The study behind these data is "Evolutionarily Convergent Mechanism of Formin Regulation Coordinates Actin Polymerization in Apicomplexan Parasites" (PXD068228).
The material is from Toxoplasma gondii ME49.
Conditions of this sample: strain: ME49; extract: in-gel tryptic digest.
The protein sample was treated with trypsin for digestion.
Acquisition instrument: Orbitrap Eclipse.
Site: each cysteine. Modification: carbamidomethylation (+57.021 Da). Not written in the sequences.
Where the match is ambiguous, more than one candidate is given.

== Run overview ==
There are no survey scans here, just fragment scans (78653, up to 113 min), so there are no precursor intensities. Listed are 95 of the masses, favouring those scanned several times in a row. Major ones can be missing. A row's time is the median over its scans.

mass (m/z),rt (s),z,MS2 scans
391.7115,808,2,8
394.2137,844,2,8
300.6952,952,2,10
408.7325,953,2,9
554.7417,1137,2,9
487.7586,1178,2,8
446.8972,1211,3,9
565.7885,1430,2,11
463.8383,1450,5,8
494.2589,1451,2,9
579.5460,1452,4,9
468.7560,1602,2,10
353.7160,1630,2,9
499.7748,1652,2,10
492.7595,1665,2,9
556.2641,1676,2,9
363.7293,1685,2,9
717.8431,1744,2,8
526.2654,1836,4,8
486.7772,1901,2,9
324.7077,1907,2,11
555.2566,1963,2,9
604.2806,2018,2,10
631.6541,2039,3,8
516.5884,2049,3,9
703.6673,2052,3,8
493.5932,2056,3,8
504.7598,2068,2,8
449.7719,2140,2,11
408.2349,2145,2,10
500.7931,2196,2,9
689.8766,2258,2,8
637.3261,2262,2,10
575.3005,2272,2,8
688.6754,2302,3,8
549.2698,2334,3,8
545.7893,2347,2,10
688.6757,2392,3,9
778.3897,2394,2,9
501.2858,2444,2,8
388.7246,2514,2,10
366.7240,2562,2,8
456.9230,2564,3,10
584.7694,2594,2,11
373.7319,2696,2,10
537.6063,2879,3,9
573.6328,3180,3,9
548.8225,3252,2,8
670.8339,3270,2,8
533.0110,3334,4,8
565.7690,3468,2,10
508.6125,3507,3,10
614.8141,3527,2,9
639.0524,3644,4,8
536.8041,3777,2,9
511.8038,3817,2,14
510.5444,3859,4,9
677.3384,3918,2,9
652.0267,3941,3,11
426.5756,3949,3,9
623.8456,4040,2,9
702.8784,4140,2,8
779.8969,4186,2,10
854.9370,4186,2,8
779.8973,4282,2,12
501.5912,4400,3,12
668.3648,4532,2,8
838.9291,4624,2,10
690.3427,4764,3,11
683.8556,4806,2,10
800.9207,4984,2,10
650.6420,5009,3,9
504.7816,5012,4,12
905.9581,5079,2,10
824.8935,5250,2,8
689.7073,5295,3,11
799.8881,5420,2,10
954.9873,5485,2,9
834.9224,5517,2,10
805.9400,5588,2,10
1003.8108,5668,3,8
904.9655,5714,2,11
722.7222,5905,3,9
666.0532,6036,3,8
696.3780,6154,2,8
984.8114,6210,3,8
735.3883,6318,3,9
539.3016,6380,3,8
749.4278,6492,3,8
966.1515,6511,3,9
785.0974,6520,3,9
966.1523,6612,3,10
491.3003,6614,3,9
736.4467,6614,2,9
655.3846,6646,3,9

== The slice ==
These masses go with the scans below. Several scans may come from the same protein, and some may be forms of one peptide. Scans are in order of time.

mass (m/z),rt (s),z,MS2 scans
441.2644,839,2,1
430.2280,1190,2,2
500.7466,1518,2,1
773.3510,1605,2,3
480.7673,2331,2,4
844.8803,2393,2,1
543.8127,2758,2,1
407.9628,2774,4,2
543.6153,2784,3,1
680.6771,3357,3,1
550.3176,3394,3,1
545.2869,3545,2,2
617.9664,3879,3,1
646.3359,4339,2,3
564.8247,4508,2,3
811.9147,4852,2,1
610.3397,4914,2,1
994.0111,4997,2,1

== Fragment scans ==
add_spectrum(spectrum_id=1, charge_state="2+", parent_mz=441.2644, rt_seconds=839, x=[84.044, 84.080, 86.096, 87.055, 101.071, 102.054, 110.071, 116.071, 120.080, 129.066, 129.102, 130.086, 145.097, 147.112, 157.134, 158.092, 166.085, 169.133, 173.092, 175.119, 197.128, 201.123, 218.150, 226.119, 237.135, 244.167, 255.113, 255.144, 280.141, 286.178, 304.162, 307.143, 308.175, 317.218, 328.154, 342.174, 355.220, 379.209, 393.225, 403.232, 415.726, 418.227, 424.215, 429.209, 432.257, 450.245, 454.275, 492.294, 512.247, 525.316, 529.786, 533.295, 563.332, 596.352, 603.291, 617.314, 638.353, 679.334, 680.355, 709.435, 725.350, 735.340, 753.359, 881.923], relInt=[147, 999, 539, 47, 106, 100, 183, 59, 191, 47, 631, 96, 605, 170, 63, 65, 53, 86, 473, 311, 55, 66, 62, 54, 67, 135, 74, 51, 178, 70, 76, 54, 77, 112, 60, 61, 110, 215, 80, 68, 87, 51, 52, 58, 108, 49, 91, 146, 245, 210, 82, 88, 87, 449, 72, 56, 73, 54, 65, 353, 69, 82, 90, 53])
Fragment ions:
m/z 147.112: y1
m/z 218.150: y2
m/z 317.218: y3
m/z 454.275: y4
m/z 525.316: y5
m/z 596.352: y6
m/z 709.435: y7
m/z 355.220: y7++
m/z 173.092: b2
m/z 286.178: b3
m/z 129.102: y1-H2O
m/z 130.086: y1-NH3
m/z 201.123: y2-NH3
m/z 145.097: a2
m/z 432.257: p-H2O++
m/z 280.141: int(AAH)
m/z 379.209: int(AAHV)
m/z 393.225: int(LAAH)
m/z 84.080: immonium K-NH3
m/z 86.096: immonium L/I
m/z 110.071: immonium H
Suggested sequence: TALAAHVAK (almost certain, 99%)
Source protein: Vesicle-fusing ATPase (TGME49_318510, A0A125YPA6)

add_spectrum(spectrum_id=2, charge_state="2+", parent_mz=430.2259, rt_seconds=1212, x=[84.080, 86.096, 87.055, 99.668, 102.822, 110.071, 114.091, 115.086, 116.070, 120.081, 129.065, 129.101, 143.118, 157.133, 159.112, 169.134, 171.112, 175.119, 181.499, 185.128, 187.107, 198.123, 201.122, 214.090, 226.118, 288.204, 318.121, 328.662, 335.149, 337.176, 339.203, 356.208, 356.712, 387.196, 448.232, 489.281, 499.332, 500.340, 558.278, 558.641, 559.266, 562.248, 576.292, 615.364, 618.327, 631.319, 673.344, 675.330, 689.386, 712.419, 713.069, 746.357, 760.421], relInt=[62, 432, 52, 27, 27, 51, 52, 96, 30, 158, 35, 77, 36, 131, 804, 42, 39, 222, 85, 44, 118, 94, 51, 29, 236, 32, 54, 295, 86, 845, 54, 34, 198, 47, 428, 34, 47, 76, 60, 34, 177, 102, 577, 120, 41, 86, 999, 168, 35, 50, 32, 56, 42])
Fragment ions:
m/z 175.119: y1
m/z 335.149: y2
m/z 448.232: y3
m/z 576.292: y4
m/z 673.344: y5
m/z 337.176: y5++
m/z 187.107: b2
m/z 318.121: y2-NH3
m/z 558.278: y4-H2O
m/z 559.266: y4-NH3
m/z 328.662: y5-NH3++
m/z 159.112: a2
m/z 198.123: int(PQ-CO)
m/z 226.118: int(PQ)
m/z 339.203: int(PQI)
m/z 86.096: immonium L/I
Suggested sequence: SVPQICR (almost certain, 99%)
Source protein: Transmembrane protein (TGME49_305250, A0A125YZ47)

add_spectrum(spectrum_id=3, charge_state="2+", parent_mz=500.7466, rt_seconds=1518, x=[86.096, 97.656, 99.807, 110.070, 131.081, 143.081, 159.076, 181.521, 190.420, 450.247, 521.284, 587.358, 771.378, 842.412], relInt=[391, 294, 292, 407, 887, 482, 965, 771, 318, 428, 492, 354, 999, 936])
Fragment ions:
m/z 450.247: y3
m/z 521.284: y4
m/z 771.378: y6
m/z 842.412: y7
m/z 159.076: b2
m/z 131.081: a2
m/z 143.081: int(AA)
Suggested sequence: SAASYAFQR (almost certain, 99%)
Source protein: Vesicle-fusing ATPase (TGME49_318510, A0A125YPA6)

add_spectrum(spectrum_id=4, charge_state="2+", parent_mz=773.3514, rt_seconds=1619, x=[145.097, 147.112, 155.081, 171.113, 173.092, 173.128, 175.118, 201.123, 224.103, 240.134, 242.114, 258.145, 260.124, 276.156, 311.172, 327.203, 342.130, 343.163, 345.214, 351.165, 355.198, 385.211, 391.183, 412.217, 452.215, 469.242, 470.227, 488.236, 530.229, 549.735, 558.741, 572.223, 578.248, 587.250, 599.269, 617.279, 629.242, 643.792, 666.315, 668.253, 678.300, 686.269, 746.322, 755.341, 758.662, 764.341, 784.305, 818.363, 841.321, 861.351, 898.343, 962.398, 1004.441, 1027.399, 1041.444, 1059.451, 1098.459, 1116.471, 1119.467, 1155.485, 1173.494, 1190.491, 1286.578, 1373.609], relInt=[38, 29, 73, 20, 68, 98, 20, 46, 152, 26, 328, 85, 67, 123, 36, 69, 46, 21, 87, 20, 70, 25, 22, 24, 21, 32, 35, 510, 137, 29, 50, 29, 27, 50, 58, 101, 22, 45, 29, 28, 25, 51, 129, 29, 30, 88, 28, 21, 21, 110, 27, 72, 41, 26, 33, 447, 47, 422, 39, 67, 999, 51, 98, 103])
Fragment ions:
m/z 147.112: y1
m/z 276.156: y2
m/z 391.183: y3
m/z 488.236: y4
m/z 617.279: y5
m/z 746.322: y6
m/z 861.351: y7
m/z 962.398: y8
m/z 1059.451: y9
m/z 530.229: y9++
m/z 1116.471: y10
m/z 558.741: y10++
m/z 1173.494: y11
m/z 587.250: y11++
m/z 1286.578: y12
m/z 643.792: y12++
m/z 1373.609: y13
m/z 173.092: b2
m/z 260.124: b3
m/z 258.145: y2-H2O
m/z 470.227: y4-H2O
m/z 599.269: y5-H2O
m/z 1041.444: y9-H2O
m/z 1098.459: y10-H2O
m/z 549.735: y10-H2O++
m/z 1155.485: y11-H2O
m/z 578.248: y11-H2O++
m/z 678.300: y13-H2O++
m/z 155.081: b2-H2O
m/z 242.114: b3-H2O
m/z 355.198: b4-H2O
m/z 412.217: b5-H2O
m/z 469.242: b6-H2O
m/z 145.097: a2
m/z 764.341: p-H2O++
m/z 171.113: int(LG)
m/z 173.128: int(SL-CO)
m/z 201.123: int(SL)
m/z 342.130: int(EPD)
m/z 572.223: int(PTDEE)
Suggested sequence: ATSLGGPTDEEPDEK (almost certain, 99%)
Source protein: Transmembrane protein (TGME49_305250, A0A125YZ47)

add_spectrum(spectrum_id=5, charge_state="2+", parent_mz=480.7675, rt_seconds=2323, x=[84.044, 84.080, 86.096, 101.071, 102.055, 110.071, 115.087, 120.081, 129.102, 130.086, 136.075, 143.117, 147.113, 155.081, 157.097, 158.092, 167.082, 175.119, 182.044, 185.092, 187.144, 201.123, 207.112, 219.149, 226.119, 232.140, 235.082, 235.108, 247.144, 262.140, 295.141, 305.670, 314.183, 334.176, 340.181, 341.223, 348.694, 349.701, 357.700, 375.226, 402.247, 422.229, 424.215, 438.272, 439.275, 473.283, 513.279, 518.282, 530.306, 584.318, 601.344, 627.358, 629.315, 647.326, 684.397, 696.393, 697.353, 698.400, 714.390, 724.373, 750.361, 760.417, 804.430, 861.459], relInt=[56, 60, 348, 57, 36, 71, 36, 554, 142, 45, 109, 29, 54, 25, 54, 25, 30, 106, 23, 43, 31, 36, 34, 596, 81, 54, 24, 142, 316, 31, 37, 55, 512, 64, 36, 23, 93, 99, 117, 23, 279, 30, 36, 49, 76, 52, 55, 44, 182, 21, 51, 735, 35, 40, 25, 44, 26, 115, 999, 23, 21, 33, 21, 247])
Fragment ions:
m/z 175.119: y1
m/z 232.140: y2
m/z 402.247: y4
m/z 530.306: y5
m/z 627.358: y6
m/z 314.183: y6++
m/z 714.390: y7
m/z 357.700: y7++
m/z 861.459: y8
m/z 247.144: b2
m/z 334.176: b3
m/z 158.092: y1-NH3
m/z 513.279: y5-NH3
m/z 305.670: y6-NH3++
m/z 348.694: y7-H2O++
m/z 422.229: y8-H2O++
m/z 219.149: a2
m/z 157.097: int(SP-CO)
m/z 167.082: int(SP-H2O)
m/z 185.092: int(SP)
m/z 207.112: int(FS-CO)
m/z 226.119: int(PQ)
m/z 235.108: int(FS)
m/z 84.044: immonium Q-NH3
m/z 86.096: immonium L/I
m/z 101.071: immonium Q
m/z 120.081: immonium F
Suggested sequence: VFSPQGLGR (almost certain, 99%)
Source protein: Transmembrane protein (TGME49_238390, S8GQN5)

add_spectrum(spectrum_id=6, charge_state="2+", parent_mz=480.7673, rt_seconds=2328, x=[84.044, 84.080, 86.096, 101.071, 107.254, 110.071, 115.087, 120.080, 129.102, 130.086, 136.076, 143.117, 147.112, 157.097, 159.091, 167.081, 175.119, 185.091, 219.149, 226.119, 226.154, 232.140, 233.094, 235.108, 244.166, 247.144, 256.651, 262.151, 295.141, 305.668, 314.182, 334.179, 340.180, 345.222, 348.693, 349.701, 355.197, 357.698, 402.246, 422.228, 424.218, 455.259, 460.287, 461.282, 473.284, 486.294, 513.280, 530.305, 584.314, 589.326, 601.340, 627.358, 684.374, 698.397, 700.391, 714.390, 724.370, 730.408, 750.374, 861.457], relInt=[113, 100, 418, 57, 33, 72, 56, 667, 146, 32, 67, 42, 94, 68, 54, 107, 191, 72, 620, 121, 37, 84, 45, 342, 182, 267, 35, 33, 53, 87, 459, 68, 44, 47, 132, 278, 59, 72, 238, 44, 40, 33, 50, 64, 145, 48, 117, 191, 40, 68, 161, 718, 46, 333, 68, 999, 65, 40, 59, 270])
The same precursor as scan 5 and at about the same time. Recurring here: that scan's y2, y4, y5, y6, y6++, y7, y7++ and y8.
Fragment ions:
m/z 175.119: y1
m/z 232.140: y2
m/z 345.222: y3
m/z 402.246: y4
m/z 530.305: y5
m/z 627.358: y6
m/z 314.182: y6++
m/z 714.390: y7
m/z 357.698: y7++
m/z 861.457: y8
m/z 247.144: b2
m/z 334.179: b3
m/z 513.280: y5-NH3
m/z 305.668: y6-NH3++
m/z 348.693: y7-H2O++
m/z 422.228: y8-H2O++
m/z 219.149: a2
m/z 157.097: int(SP-CO)
m/z 167.081: int(SP-H2O)
m/z 185.091: int(SP)
m/z 226.119: int(PQ)
m/z 235.108: int(FS)
m/z 84.044: immonium Q-NH3
m/z 86.096: immonium L/I
m/z 101.071: immonium Q
m/z 120.080: immonium F
Suggested sequence: VFSPQGLGR (almost certain, 99%)
Source protein: Transmembrane protein (TGME49_238390, S8GQN5)

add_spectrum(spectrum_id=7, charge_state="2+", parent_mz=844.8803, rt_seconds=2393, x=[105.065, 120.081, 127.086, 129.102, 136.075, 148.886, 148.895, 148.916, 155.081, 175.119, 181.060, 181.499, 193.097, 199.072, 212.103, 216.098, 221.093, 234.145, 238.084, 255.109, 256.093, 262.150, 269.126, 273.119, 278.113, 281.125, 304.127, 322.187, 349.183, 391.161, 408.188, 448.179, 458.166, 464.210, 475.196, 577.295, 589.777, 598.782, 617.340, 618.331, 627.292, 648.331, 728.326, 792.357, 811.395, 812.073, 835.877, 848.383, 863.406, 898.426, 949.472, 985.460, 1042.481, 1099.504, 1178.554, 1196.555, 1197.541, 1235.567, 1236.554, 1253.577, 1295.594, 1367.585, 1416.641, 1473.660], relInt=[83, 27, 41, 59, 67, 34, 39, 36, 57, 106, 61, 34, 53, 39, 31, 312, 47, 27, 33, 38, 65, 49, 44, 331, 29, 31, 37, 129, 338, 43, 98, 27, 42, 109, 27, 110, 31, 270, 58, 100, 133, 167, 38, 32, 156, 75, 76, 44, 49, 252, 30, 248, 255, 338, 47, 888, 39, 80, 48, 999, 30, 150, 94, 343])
Fragment ions:
m/z 175.119: y1
m/z 262.150: y2
m/z 349.183: y3
m/z 464.210: y4
m/z 577.295: y5
m/z 648.331: y6
m/z 811.395: y7
m/z 898.426: y8
m/z 985.460: y9
m/z 1042.481: y10
m/z 1099.504: y11
m/z 1196.555: y12
m/z 598.782: y12++
m/z 1253.577: y13
m/z 627.292: y13++
m/z 1416.641: y14
m/z 1473.660: y15
m/z 216.098: b2
m/z 273.119: b3
m/z 1178.554: y12-H2O
m/z 589.777: y12-H2O++
m/z 1235.567: y13-H2O
m/z 1236.554: y13-NH3
m/z 728.326: y15-H2O++
m/z 792.357: y16-H2O++
m/z 199.072: b2-NH3
m/z 255.109: b3-H2O
m/z 256.093: b3-NH3
m/z 475.196: b5-H2O
m/z 835.877: p-H2O++
m/z 127.086: int(GP-CO)
m/z 155.081: int(GP)
m/z 193.097: int(GY-CO)
m/z 212.103: int(GPG)
m/z 221.093: int(GY)
m/z 269.126: int(GPGG)
m/z 278.113: int(GYG)
m/z 136.075: immonium Y
Suggested sequence: SQGYGPGGSSYALDSSR (almost certain, 99%)
Source protein: Transmembrane protein (TGME49_238390, S8GQN5)

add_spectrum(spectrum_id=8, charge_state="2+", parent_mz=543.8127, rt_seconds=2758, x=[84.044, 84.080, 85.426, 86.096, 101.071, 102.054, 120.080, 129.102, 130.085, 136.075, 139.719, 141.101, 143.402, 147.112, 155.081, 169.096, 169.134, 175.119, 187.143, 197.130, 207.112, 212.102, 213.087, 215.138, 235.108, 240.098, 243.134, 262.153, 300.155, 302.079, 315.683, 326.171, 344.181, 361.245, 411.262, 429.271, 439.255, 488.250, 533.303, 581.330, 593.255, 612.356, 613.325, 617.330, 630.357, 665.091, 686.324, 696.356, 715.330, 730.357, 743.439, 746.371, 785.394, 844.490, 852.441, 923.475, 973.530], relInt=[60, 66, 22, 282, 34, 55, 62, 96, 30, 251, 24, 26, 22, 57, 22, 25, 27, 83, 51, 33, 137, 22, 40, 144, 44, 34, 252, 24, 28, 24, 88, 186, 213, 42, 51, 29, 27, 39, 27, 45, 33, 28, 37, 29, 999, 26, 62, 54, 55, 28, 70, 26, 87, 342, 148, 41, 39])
Fragment ions:
m/z 175.119: y1
m/z 533.303: y5
m/z 630.357: y6
m/z 315.683: y6++
m/z 743.439: y7
m/z 844.490: y8
m/z 973.530: y9
m/z 243.134: b2
m/z 344.181: b3
m/z 613.325: y6-NH3
m/z 326.171: b3-H2O
m/z 439.255: b4-H2O
m/z 215.138: a2
m/z 141.101: int(PA-CO)
m/z 169.096: int(PA)
m/z 84.044: immonium E-H2O
m/z 86.096: immonium L/I
m/z 102.054: immonium E
Suggested sequence: LETIPASSLR (almost certain, 99%)
Source protein: Transmembrane protein (TGME49_297330, S8GJW0)
Probably mixed in: YAGVDGYTIK, 2+, precursor 543.78. Ions: y1 147.112, b2 235.108, y3 361.245, y5 581.330, y6 696.356, y8 852.441, y9 923.475

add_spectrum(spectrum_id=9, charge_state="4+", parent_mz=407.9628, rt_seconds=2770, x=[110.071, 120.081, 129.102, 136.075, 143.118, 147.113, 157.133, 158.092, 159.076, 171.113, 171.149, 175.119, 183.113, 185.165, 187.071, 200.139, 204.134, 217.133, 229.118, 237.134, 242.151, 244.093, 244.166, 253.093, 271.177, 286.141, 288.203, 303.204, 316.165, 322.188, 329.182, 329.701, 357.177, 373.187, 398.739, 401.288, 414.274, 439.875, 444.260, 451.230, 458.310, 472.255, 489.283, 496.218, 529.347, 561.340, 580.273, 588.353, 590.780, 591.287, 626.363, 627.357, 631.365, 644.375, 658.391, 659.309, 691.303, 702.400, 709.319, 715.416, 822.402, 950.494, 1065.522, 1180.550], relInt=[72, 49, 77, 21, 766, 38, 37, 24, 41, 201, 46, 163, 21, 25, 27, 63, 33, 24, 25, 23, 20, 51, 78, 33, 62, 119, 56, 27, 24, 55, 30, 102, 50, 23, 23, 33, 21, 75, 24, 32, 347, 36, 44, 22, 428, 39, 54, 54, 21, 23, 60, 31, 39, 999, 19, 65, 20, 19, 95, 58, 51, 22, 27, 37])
Fragment ions:
m/z 175.119: y1
m/z 322.188: y2
m/z 451.230: y3
m/z 580.273: y4
m/z 709.319: y5
m/z 822.402: y6
m/z 950.494: y7
m/z 1065.522: y8
m/z 1180.550: y9
m/z 590.780: y9++
m/z 659.309: y10++
m/z 439.875: y10+++
m/z 158.092: y1-NH3
m/z 691.303: y5-H2O
m/z 185.165: a2
m/z 110.071: immonium H
m/z 120.081: immonium F
m/z 591.287: y9++ iso1
Suggested sequence: IVVHDDKLEEEFR (almost certain, 99%)
Source protein: Vesicle-fusing ATPase (TGME49_318510, A0A125YPA6)
Probably mixed in: GLDAGLIR, 2+, precursor 407.74. Ions: b2 171.113, b3 286.141, y2 288.203, b4 357.177, y3 401.288, y4 458.310, y5 529.347, y6 644.375

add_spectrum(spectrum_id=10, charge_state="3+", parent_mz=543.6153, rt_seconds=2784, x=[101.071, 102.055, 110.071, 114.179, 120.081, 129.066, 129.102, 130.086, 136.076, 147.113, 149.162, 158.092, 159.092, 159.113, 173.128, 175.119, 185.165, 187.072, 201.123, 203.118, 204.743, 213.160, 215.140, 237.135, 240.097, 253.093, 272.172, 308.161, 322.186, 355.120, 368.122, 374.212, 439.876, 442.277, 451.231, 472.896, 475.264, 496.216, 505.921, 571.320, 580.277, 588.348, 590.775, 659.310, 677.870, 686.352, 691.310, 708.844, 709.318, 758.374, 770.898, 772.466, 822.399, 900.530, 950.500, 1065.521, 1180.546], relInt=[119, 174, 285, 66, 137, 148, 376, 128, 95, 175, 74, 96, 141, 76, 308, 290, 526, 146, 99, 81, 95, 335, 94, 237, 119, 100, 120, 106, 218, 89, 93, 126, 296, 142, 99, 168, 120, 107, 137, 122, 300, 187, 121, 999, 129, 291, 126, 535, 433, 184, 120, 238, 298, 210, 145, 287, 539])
Same neutral mass as scan 9, at another charge and at about the same time. The peaks in common include scan 9's y5, y6, y7, y8, y9, y9++, y10++ and y10+++.
Fragment ions:
m/z 175.119: y1
m/z 322.186: y2
m/z 451.231: y3
m/z 580.277: y4
m/z 709.318: y5
m/z 822.399: y6
m/z 950.500: y7
m/z 1065.521: y8
m/z 1180.546: y9
m/z 590.775: y9++
m/z 659.310: y10++
m/z 439.876: y10+++
m/z 708.844: y11++
m/z 472.896: y11+++
m/z 758.374: y12++
m/z 505.921: y12+++
m/z 213.160: b2
m/z 158.092: y1-NH3
m/z 691.310: y5-H2O
m/z 185.165: a2
m/z 237.135: int(VH)
m/z 253.093: int(HD)
m/z 368.122: int(HDD)
m/z 496.216: int(HDDK)
m/z 102.055: immonium E
m/z 110.071: immonium H
m/z 120.081: immonium F
Suggested sequence: IVVHDDKLEEEFR (almost certain, 99%)
Source protein: Vesicle-fusing ATPase (TGME49_318510, A0A125YPA6)

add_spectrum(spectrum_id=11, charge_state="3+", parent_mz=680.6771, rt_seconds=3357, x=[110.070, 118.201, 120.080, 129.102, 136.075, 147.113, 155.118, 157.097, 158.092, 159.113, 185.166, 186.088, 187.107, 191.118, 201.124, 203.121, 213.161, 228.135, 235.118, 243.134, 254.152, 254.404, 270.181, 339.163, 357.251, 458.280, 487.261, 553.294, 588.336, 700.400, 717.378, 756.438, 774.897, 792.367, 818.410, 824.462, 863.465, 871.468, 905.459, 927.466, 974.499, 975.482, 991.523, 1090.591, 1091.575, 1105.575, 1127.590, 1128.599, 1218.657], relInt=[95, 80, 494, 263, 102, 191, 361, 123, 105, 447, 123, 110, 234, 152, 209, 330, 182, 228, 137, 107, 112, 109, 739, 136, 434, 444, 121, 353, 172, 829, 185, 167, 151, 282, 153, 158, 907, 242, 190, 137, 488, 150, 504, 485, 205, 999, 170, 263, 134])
Fragment ions:
m/z 458.280: y4
m/z 756.438: y7
m/z 871.468: y8
m/z 1105.575: y10
m/z 553.294: y10++
m/z 1218.657: y11
m/z 717.378: y13++
m/z 774.897: y14++
m/z 818.410: y15++
m/z 927.466: y17++
m/z 187.107: b2
m/z 158.092: y1-NH3
m/z 159.113: a2
m/z 110.070: immonium H
m/z 120.080: immonium F
Suggested sequence: SVFASDSQLPHDQAVPVSR (almost certain, 99%)
Source protein: Transmembrane protein (TGME49_297330, S8GJW0)

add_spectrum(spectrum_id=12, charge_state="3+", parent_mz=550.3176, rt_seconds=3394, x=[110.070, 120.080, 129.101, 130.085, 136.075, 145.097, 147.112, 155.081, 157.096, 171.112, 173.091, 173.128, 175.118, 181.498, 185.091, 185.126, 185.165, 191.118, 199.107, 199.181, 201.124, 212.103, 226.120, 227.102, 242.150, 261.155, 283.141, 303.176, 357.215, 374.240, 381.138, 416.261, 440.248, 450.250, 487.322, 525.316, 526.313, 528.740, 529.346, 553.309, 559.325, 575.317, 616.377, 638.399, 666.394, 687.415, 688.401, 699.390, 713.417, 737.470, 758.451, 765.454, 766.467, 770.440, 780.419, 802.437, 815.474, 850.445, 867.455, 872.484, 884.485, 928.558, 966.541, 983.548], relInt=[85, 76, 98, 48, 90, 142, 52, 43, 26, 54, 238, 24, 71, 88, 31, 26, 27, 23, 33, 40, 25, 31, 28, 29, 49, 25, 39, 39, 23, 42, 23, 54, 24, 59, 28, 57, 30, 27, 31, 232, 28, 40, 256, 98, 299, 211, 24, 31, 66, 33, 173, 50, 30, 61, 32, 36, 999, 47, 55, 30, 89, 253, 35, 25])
Fragment ions:
m/z 147.112: y1
m/z 261.155: y2
m/z 374.240: y3
m/z 487.322: y4
m/z 713.417: y6
m/z 357.215: y6++
m/z 770.440: y7
m/z 884.485: y8
m/z 983.548: y9
m/z 553.309: b5
m/z 666.394: b6
m/z 765.454: b7
m/z 440.248: b8++
m/z 129.101: y1-H2O
m/z 130.085: y1-NH3
m/z 867.455: y8-NH3
m/z 525.316: a5
m/z 638.399: a6
m/z 737.470: a7
Suggested sequence: AREPVIVNGPEILNK (almost certain, 99%)
Source protein: Vesicle-fusing ATPase (TGME49_318510, A0A125YPA6)
Probably mixed in: TAIGAASLLQR, 2+, precursor 550.82. Ions: b2 173.091, y1 175.118, y2 303.176, y3 416.261, y4 529.346, y5 616.377, y6 687.415, y7 758.451, y8 815.474, y9 928.558

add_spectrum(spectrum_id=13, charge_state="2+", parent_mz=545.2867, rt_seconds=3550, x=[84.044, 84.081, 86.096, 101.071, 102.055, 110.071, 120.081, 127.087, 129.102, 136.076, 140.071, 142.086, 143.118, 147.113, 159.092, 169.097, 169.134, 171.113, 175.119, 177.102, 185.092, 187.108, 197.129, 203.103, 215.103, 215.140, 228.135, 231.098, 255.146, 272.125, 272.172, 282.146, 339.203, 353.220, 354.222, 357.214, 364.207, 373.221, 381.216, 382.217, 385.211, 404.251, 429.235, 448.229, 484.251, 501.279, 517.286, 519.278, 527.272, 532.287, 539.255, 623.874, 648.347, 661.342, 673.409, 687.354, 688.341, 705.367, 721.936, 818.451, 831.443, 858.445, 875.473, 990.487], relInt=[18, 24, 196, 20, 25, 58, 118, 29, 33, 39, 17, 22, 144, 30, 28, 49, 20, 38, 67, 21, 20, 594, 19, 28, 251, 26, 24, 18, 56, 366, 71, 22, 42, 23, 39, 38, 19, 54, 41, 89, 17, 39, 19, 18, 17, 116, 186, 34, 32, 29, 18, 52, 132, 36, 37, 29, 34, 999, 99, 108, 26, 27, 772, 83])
Fragment ions:
m/z 147.113: y1
m/z 404.251: y4
m/z 519.278: y5
m/z 705.367: y6
m/z 818.451: y7
m/z 875.473: y8
m/z 990.487: y9
m/z 215.103: b2
m/z 272.125: b3
m/z 385.211: b4
m/z 129.102: y1-H2O
m/z 687.354: y6-H2O
m/z 688.341: y6-NH3
m/z 858.445: y8-NH3
m/z 429.235: y8-H2O++
m/z 187.108: a2
m/z 357.214: a4
m/z 143.118: int(GI-CO)
m/z 171.113: int(GI)
m/z 84.081: immonium K-NH3
m/z 86.096: immonium L/I
m/z 159.092: immonium W
Suggested sequence: VDGIWDSAVK (highly likely, 90%); or DVGLGFQTPR (less likely, 5%)
Another sequence also explains some of the peaks.
Source protein: Armadillo interacting protein (TGME49_309190, A0A0N5EAW5)

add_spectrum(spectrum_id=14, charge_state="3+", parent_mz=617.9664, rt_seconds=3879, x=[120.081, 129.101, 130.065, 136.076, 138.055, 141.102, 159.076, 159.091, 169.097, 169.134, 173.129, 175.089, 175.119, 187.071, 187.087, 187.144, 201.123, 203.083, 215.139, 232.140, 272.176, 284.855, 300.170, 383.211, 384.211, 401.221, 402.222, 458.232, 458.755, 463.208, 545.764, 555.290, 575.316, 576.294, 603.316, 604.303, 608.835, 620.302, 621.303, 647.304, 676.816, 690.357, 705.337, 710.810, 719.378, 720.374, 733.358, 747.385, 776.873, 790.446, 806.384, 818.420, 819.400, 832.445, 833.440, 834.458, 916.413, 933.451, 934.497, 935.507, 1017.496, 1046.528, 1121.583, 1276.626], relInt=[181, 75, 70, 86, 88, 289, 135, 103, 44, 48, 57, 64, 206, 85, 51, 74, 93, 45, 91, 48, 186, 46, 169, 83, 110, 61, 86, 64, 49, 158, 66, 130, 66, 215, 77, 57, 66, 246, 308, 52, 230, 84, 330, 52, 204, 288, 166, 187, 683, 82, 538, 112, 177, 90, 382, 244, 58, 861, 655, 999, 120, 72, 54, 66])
Fragment ions:
m/z 175.119: y1
m/z 232.140: y2
m/z 705.337: y6
m/z 806.384: y7
m/z 1046.528: b10
Suggested sequence: KVSSSPMETVTCLAEGR (about even, 40%)
Source protein: Dynein gamma chain, flagellar outer arm, putative (TGME49_306338, S8GG70), if the peptide is right
Probably mixed in: RLEGFSGADITEICQR, 3+, precursor 617.97. Ions: y3 463.208, y4 576.294, b6 690.357, b8 818.420, b12 1276.626

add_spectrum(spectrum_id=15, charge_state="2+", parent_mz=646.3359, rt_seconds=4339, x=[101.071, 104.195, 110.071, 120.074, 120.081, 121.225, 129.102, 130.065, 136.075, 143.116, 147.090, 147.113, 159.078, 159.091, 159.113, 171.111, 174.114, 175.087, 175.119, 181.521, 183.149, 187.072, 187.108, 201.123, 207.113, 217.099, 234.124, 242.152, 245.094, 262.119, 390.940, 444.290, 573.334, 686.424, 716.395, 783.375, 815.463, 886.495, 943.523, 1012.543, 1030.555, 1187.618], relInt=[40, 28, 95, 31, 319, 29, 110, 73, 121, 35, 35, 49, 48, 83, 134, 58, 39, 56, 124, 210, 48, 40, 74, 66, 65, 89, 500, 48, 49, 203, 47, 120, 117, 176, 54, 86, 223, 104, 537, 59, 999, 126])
Fragment ions:
m/z 175.119: y1
m/z 444.290: y4
m/z 573.334: y5
m/z 686.424: y6
m/z 815.463: y7
m/z 886.495: y8
m/z 943.523: y9
m/z 1030.555: y10
m/z 262.119: b2
m/z 1012.543: y10-H2O
m/z 245.094: b2-NH3
m/z 234.124: a2
m/z 143.116: int(GL-CO)
m/z 159.078: int(EG-CO)
m/z 171.111: int(GL)
m/z 187.072: int(EG)
m/z 120.081: immonium F
Suggested sequence: NFSGAEIEGLVR (almost certain, 99%)
Source protein: Vesicle-fusing ATPase (TGME49_318510, A0A125YPA6)

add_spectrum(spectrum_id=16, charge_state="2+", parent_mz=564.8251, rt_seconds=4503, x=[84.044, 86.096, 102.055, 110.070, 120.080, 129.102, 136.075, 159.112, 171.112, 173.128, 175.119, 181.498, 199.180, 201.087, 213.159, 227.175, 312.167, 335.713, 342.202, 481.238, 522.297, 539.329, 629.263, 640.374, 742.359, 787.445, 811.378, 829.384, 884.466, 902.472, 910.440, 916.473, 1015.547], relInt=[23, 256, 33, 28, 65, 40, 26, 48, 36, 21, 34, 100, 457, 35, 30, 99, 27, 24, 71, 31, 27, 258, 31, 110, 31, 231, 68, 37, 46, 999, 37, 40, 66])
Fragment ions:
m/z 175.119: y1
m/z 539.329: y5
m/z 640.374: y6
m/z 787.445: y7
m/z 902.472: y8
m/z 1015.547: y9
m/z 227.175: b2
m/z 342.202: b3
m/z 312.167: y3-NH3
m/z 522.297: y5-NH3
m/z 884.466: y8-H2O
m/z 199.180: a2
m/z 171.112: int(IG)
m/z 86.096: immonium L/I
m/z 120.080: immonium F
Suggested sequence: LIDFTPIGPR (almost certain, 99%)
Source protein: Vesicle-fusing ATPase (TGME49_318510, A0A125YPA6)

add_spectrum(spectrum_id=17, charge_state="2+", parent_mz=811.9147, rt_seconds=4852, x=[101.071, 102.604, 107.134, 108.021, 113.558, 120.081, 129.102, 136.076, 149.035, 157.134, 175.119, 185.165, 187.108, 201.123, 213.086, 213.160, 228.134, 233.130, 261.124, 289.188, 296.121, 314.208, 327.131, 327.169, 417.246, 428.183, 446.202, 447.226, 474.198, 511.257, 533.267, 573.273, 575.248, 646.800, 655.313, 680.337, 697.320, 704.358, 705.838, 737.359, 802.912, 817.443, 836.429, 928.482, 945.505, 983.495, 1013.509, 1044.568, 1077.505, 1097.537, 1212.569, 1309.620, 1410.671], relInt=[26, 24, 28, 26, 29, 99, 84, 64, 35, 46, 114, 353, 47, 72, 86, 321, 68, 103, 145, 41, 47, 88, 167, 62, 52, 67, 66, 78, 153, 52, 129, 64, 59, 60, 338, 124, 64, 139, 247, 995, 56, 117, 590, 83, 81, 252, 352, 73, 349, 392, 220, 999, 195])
Fragment ions:
m/z 175.119: y1
m/z 533.267: y5
m/z 680.337: y6
m/z 737.359: y7
m/z 836.429: y8
m/z 983.495: y9
m/z 1097.537: y10
m/z 1212.569: y11
m/z 1309.620: y12
m/z 655.313: y12++
m/z 1410.671: y13
m/z 705.838: y13++
m/z 213.160: b2
m/z 314.208: b3
m/z 646.800: y12-NH3++
m/z 697.320: y13-NH3++
m/z 185.165: a2
m/z 802.912: p-H2O++
m/z 201.123: int(VT)
m/z 213.086: int(PD)
m/z 327.131: int(PDN)
m/z 474.198: int(PDNF)
m/z 120.081: immonium F
Suggested sequence: LVTPDNFVGFSEAAR (almost certain, 99%)
Source protein: Vesicle-fusing ATPase (TGME49_318510, A0A125YPA6)
Probably mixed in: ALFNLTM[Oxidation]QQPTQVQLSAEQAAK, 3+, precursor 811.75. Ions: y3 289.188, y4 417.246, y7 704.358, y8 817.443, y9 945.505, y10 1044.568

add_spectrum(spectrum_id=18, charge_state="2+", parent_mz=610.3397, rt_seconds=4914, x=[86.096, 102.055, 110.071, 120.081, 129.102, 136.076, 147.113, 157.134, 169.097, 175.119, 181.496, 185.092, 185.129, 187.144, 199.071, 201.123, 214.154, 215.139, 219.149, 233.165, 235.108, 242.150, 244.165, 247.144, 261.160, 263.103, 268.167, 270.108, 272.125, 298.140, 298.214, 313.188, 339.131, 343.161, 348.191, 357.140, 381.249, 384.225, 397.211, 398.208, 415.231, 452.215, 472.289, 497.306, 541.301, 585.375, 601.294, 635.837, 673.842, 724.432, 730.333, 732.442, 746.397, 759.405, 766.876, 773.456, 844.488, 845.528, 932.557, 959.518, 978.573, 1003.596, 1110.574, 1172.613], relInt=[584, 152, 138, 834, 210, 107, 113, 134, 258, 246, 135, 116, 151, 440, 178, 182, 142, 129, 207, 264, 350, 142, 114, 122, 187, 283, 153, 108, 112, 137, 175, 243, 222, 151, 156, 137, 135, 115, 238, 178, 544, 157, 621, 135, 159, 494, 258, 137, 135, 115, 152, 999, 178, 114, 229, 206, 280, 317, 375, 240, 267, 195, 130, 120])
Fragment ions:
m/z 175.119: y1
m/z 472.289: y4
m/z 585.375: y5
m/z 732.442: y6
m/z 845.528: y7
m/z 932.557: y8
m/z 1003.596: y9
m/z 199.071: b2-H2O
m/z 270.108: b3-H2O
m/z 357.140: b4-H2O
m/z 102.055: a1
m/z 348.191: int(SLF)
m/z 86.096: immonium L/I
m/z 120.081: immonium F
Suggested sequence: ESASLFLPSLR (almost certain, 98%)
Source protein: Transmembrane protein (TGME49_297330, S8GJW0)

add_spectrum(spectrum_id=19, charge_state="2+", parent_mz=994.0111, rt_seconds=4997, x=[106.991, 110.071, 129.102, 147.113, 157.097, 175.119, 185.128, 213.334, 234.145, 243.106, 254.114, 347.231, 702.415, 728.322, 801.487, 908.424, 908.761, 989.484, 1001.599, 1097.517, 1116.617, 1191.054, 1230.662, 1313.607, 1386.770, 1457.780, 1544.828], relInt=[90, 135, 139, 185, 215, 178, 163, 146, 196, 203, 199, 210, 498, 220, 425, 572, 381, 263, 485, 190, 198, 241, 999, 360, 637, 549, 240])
Fragment ions:
m/z 147.113: y1
m/z 234.145: y2
m/z 347.231: y3
m/z 702.415: y6
m/z 801.487: y7
m/z 1001.599: y9
m/z 1116.617: y10
m/z 1230.662: y11
m/z 1386.770: y13
m/z 1457.780: y14
m/z 1544.828: y15
m/z 129.102: y1-H2O
m/z 157.097: int(GV)
Suggested sequence: GSNPSSAGVNDSIVNQLLSK (almost certain, 99%)
Source protein: Vesicle-fusing ATPase (TGME49_318510, A0A125YPA6)

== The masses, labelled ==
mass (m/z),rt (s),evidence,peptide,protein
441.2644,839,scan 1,TALAAHVAK,Vesicle-fusing ATPase (A0A125YPA6)
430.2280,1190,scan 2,SVPQICR,Transmembrane protein (A0A125YZ47)
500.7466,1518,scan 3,SAASYAFQR,Vesicle-fusing ATPase (A0A125YPA6)
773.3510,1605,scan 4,ATSLGGPTDEEPDEK,Transmembrane protein (A0A125YZ47)
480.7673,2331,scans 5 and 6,VFSPQGLGR,Transmembrane protein (S8GQN5)
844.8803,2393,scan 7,SQGYGPGGSSYALDSSR,Transmembrane protein (S8GQN5)
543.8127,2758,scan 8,LETIPASSLR,Transmembrane protein (S8GJW0)
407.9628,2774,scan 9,IVVHDDKLEEEFR,Vesicle-fusing ATPase (A0A125YPA6)
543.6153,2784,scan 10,IVVHDDKLEEEFR,Vesicle-fusing ATPase (A0A125YPA6)
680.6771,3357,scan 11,SVFASDSQLPHDQAVPVSR,Transmembrane protein (S8GJW0)
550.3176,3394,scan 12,AREPVIVNGPEILNK,Vesicle-fusing ATPase (A0A125YPA6)
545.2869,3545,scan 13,VDGIWDSAVK,Armadillo interacting protein (A0A0N5EAW5)
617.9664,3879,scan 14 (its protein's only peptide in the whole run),KVSSSPMETVTCLAEGR (only a guess),"Dynein gamma chain, flagellar outer arm, putative (S8GG70), if the peptide is right (rests on one peptide)"
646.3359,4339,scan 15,NFSGAEIEGLVR,Vesicle-fusing ATPase (A0A125YPA6)
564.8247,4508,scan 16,LIDFTPIGPR,Vesicle-fusing ATPase (A0A125YPA6)
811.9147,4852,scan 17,LVTPDNFVGFSEAAR,Vesicle-fusing ATPase (A0A125YPA6)
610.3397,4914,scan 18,ESASLFLPSLR,Transmembrane protein (S8GJW0)
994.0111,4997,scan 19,GSNPSSAGVNDSIVNQLLSK,Vesicle-fusing ATPase (A0A125YPA6)

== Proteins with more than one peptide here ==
- Scans 1, 3, 9, 10, 12, 15, 16, 17 and 19: 8 peptides of Vesicle-fusing ATPase (TGME49_318510, A0A125YPA6). These scans cover residues 120-132, 281-295, 340-359, 437-457, 549-557, 566-580 and 607-616 of its 751 residues.
- Scans 2 and 4: 2 peptides of Transmembrane protein (TGME49_305250, A0A125YZ47). These scans cover residues 37-58 of its 297 residues.
- Scans 5, 6 and 7: 2 peptides of Transmembrane protein (TGME49_238390, S8GQN5). These scans cover residues 1651-1676 of its 2122 residues.
- Scans 8, 11 and 18: 3 peptides of Transmembrane protein (TGME49_297330, S8GJW0). These scans cover residues 987-996, 2116-2134 and 2692-2702 of its 3158 residues.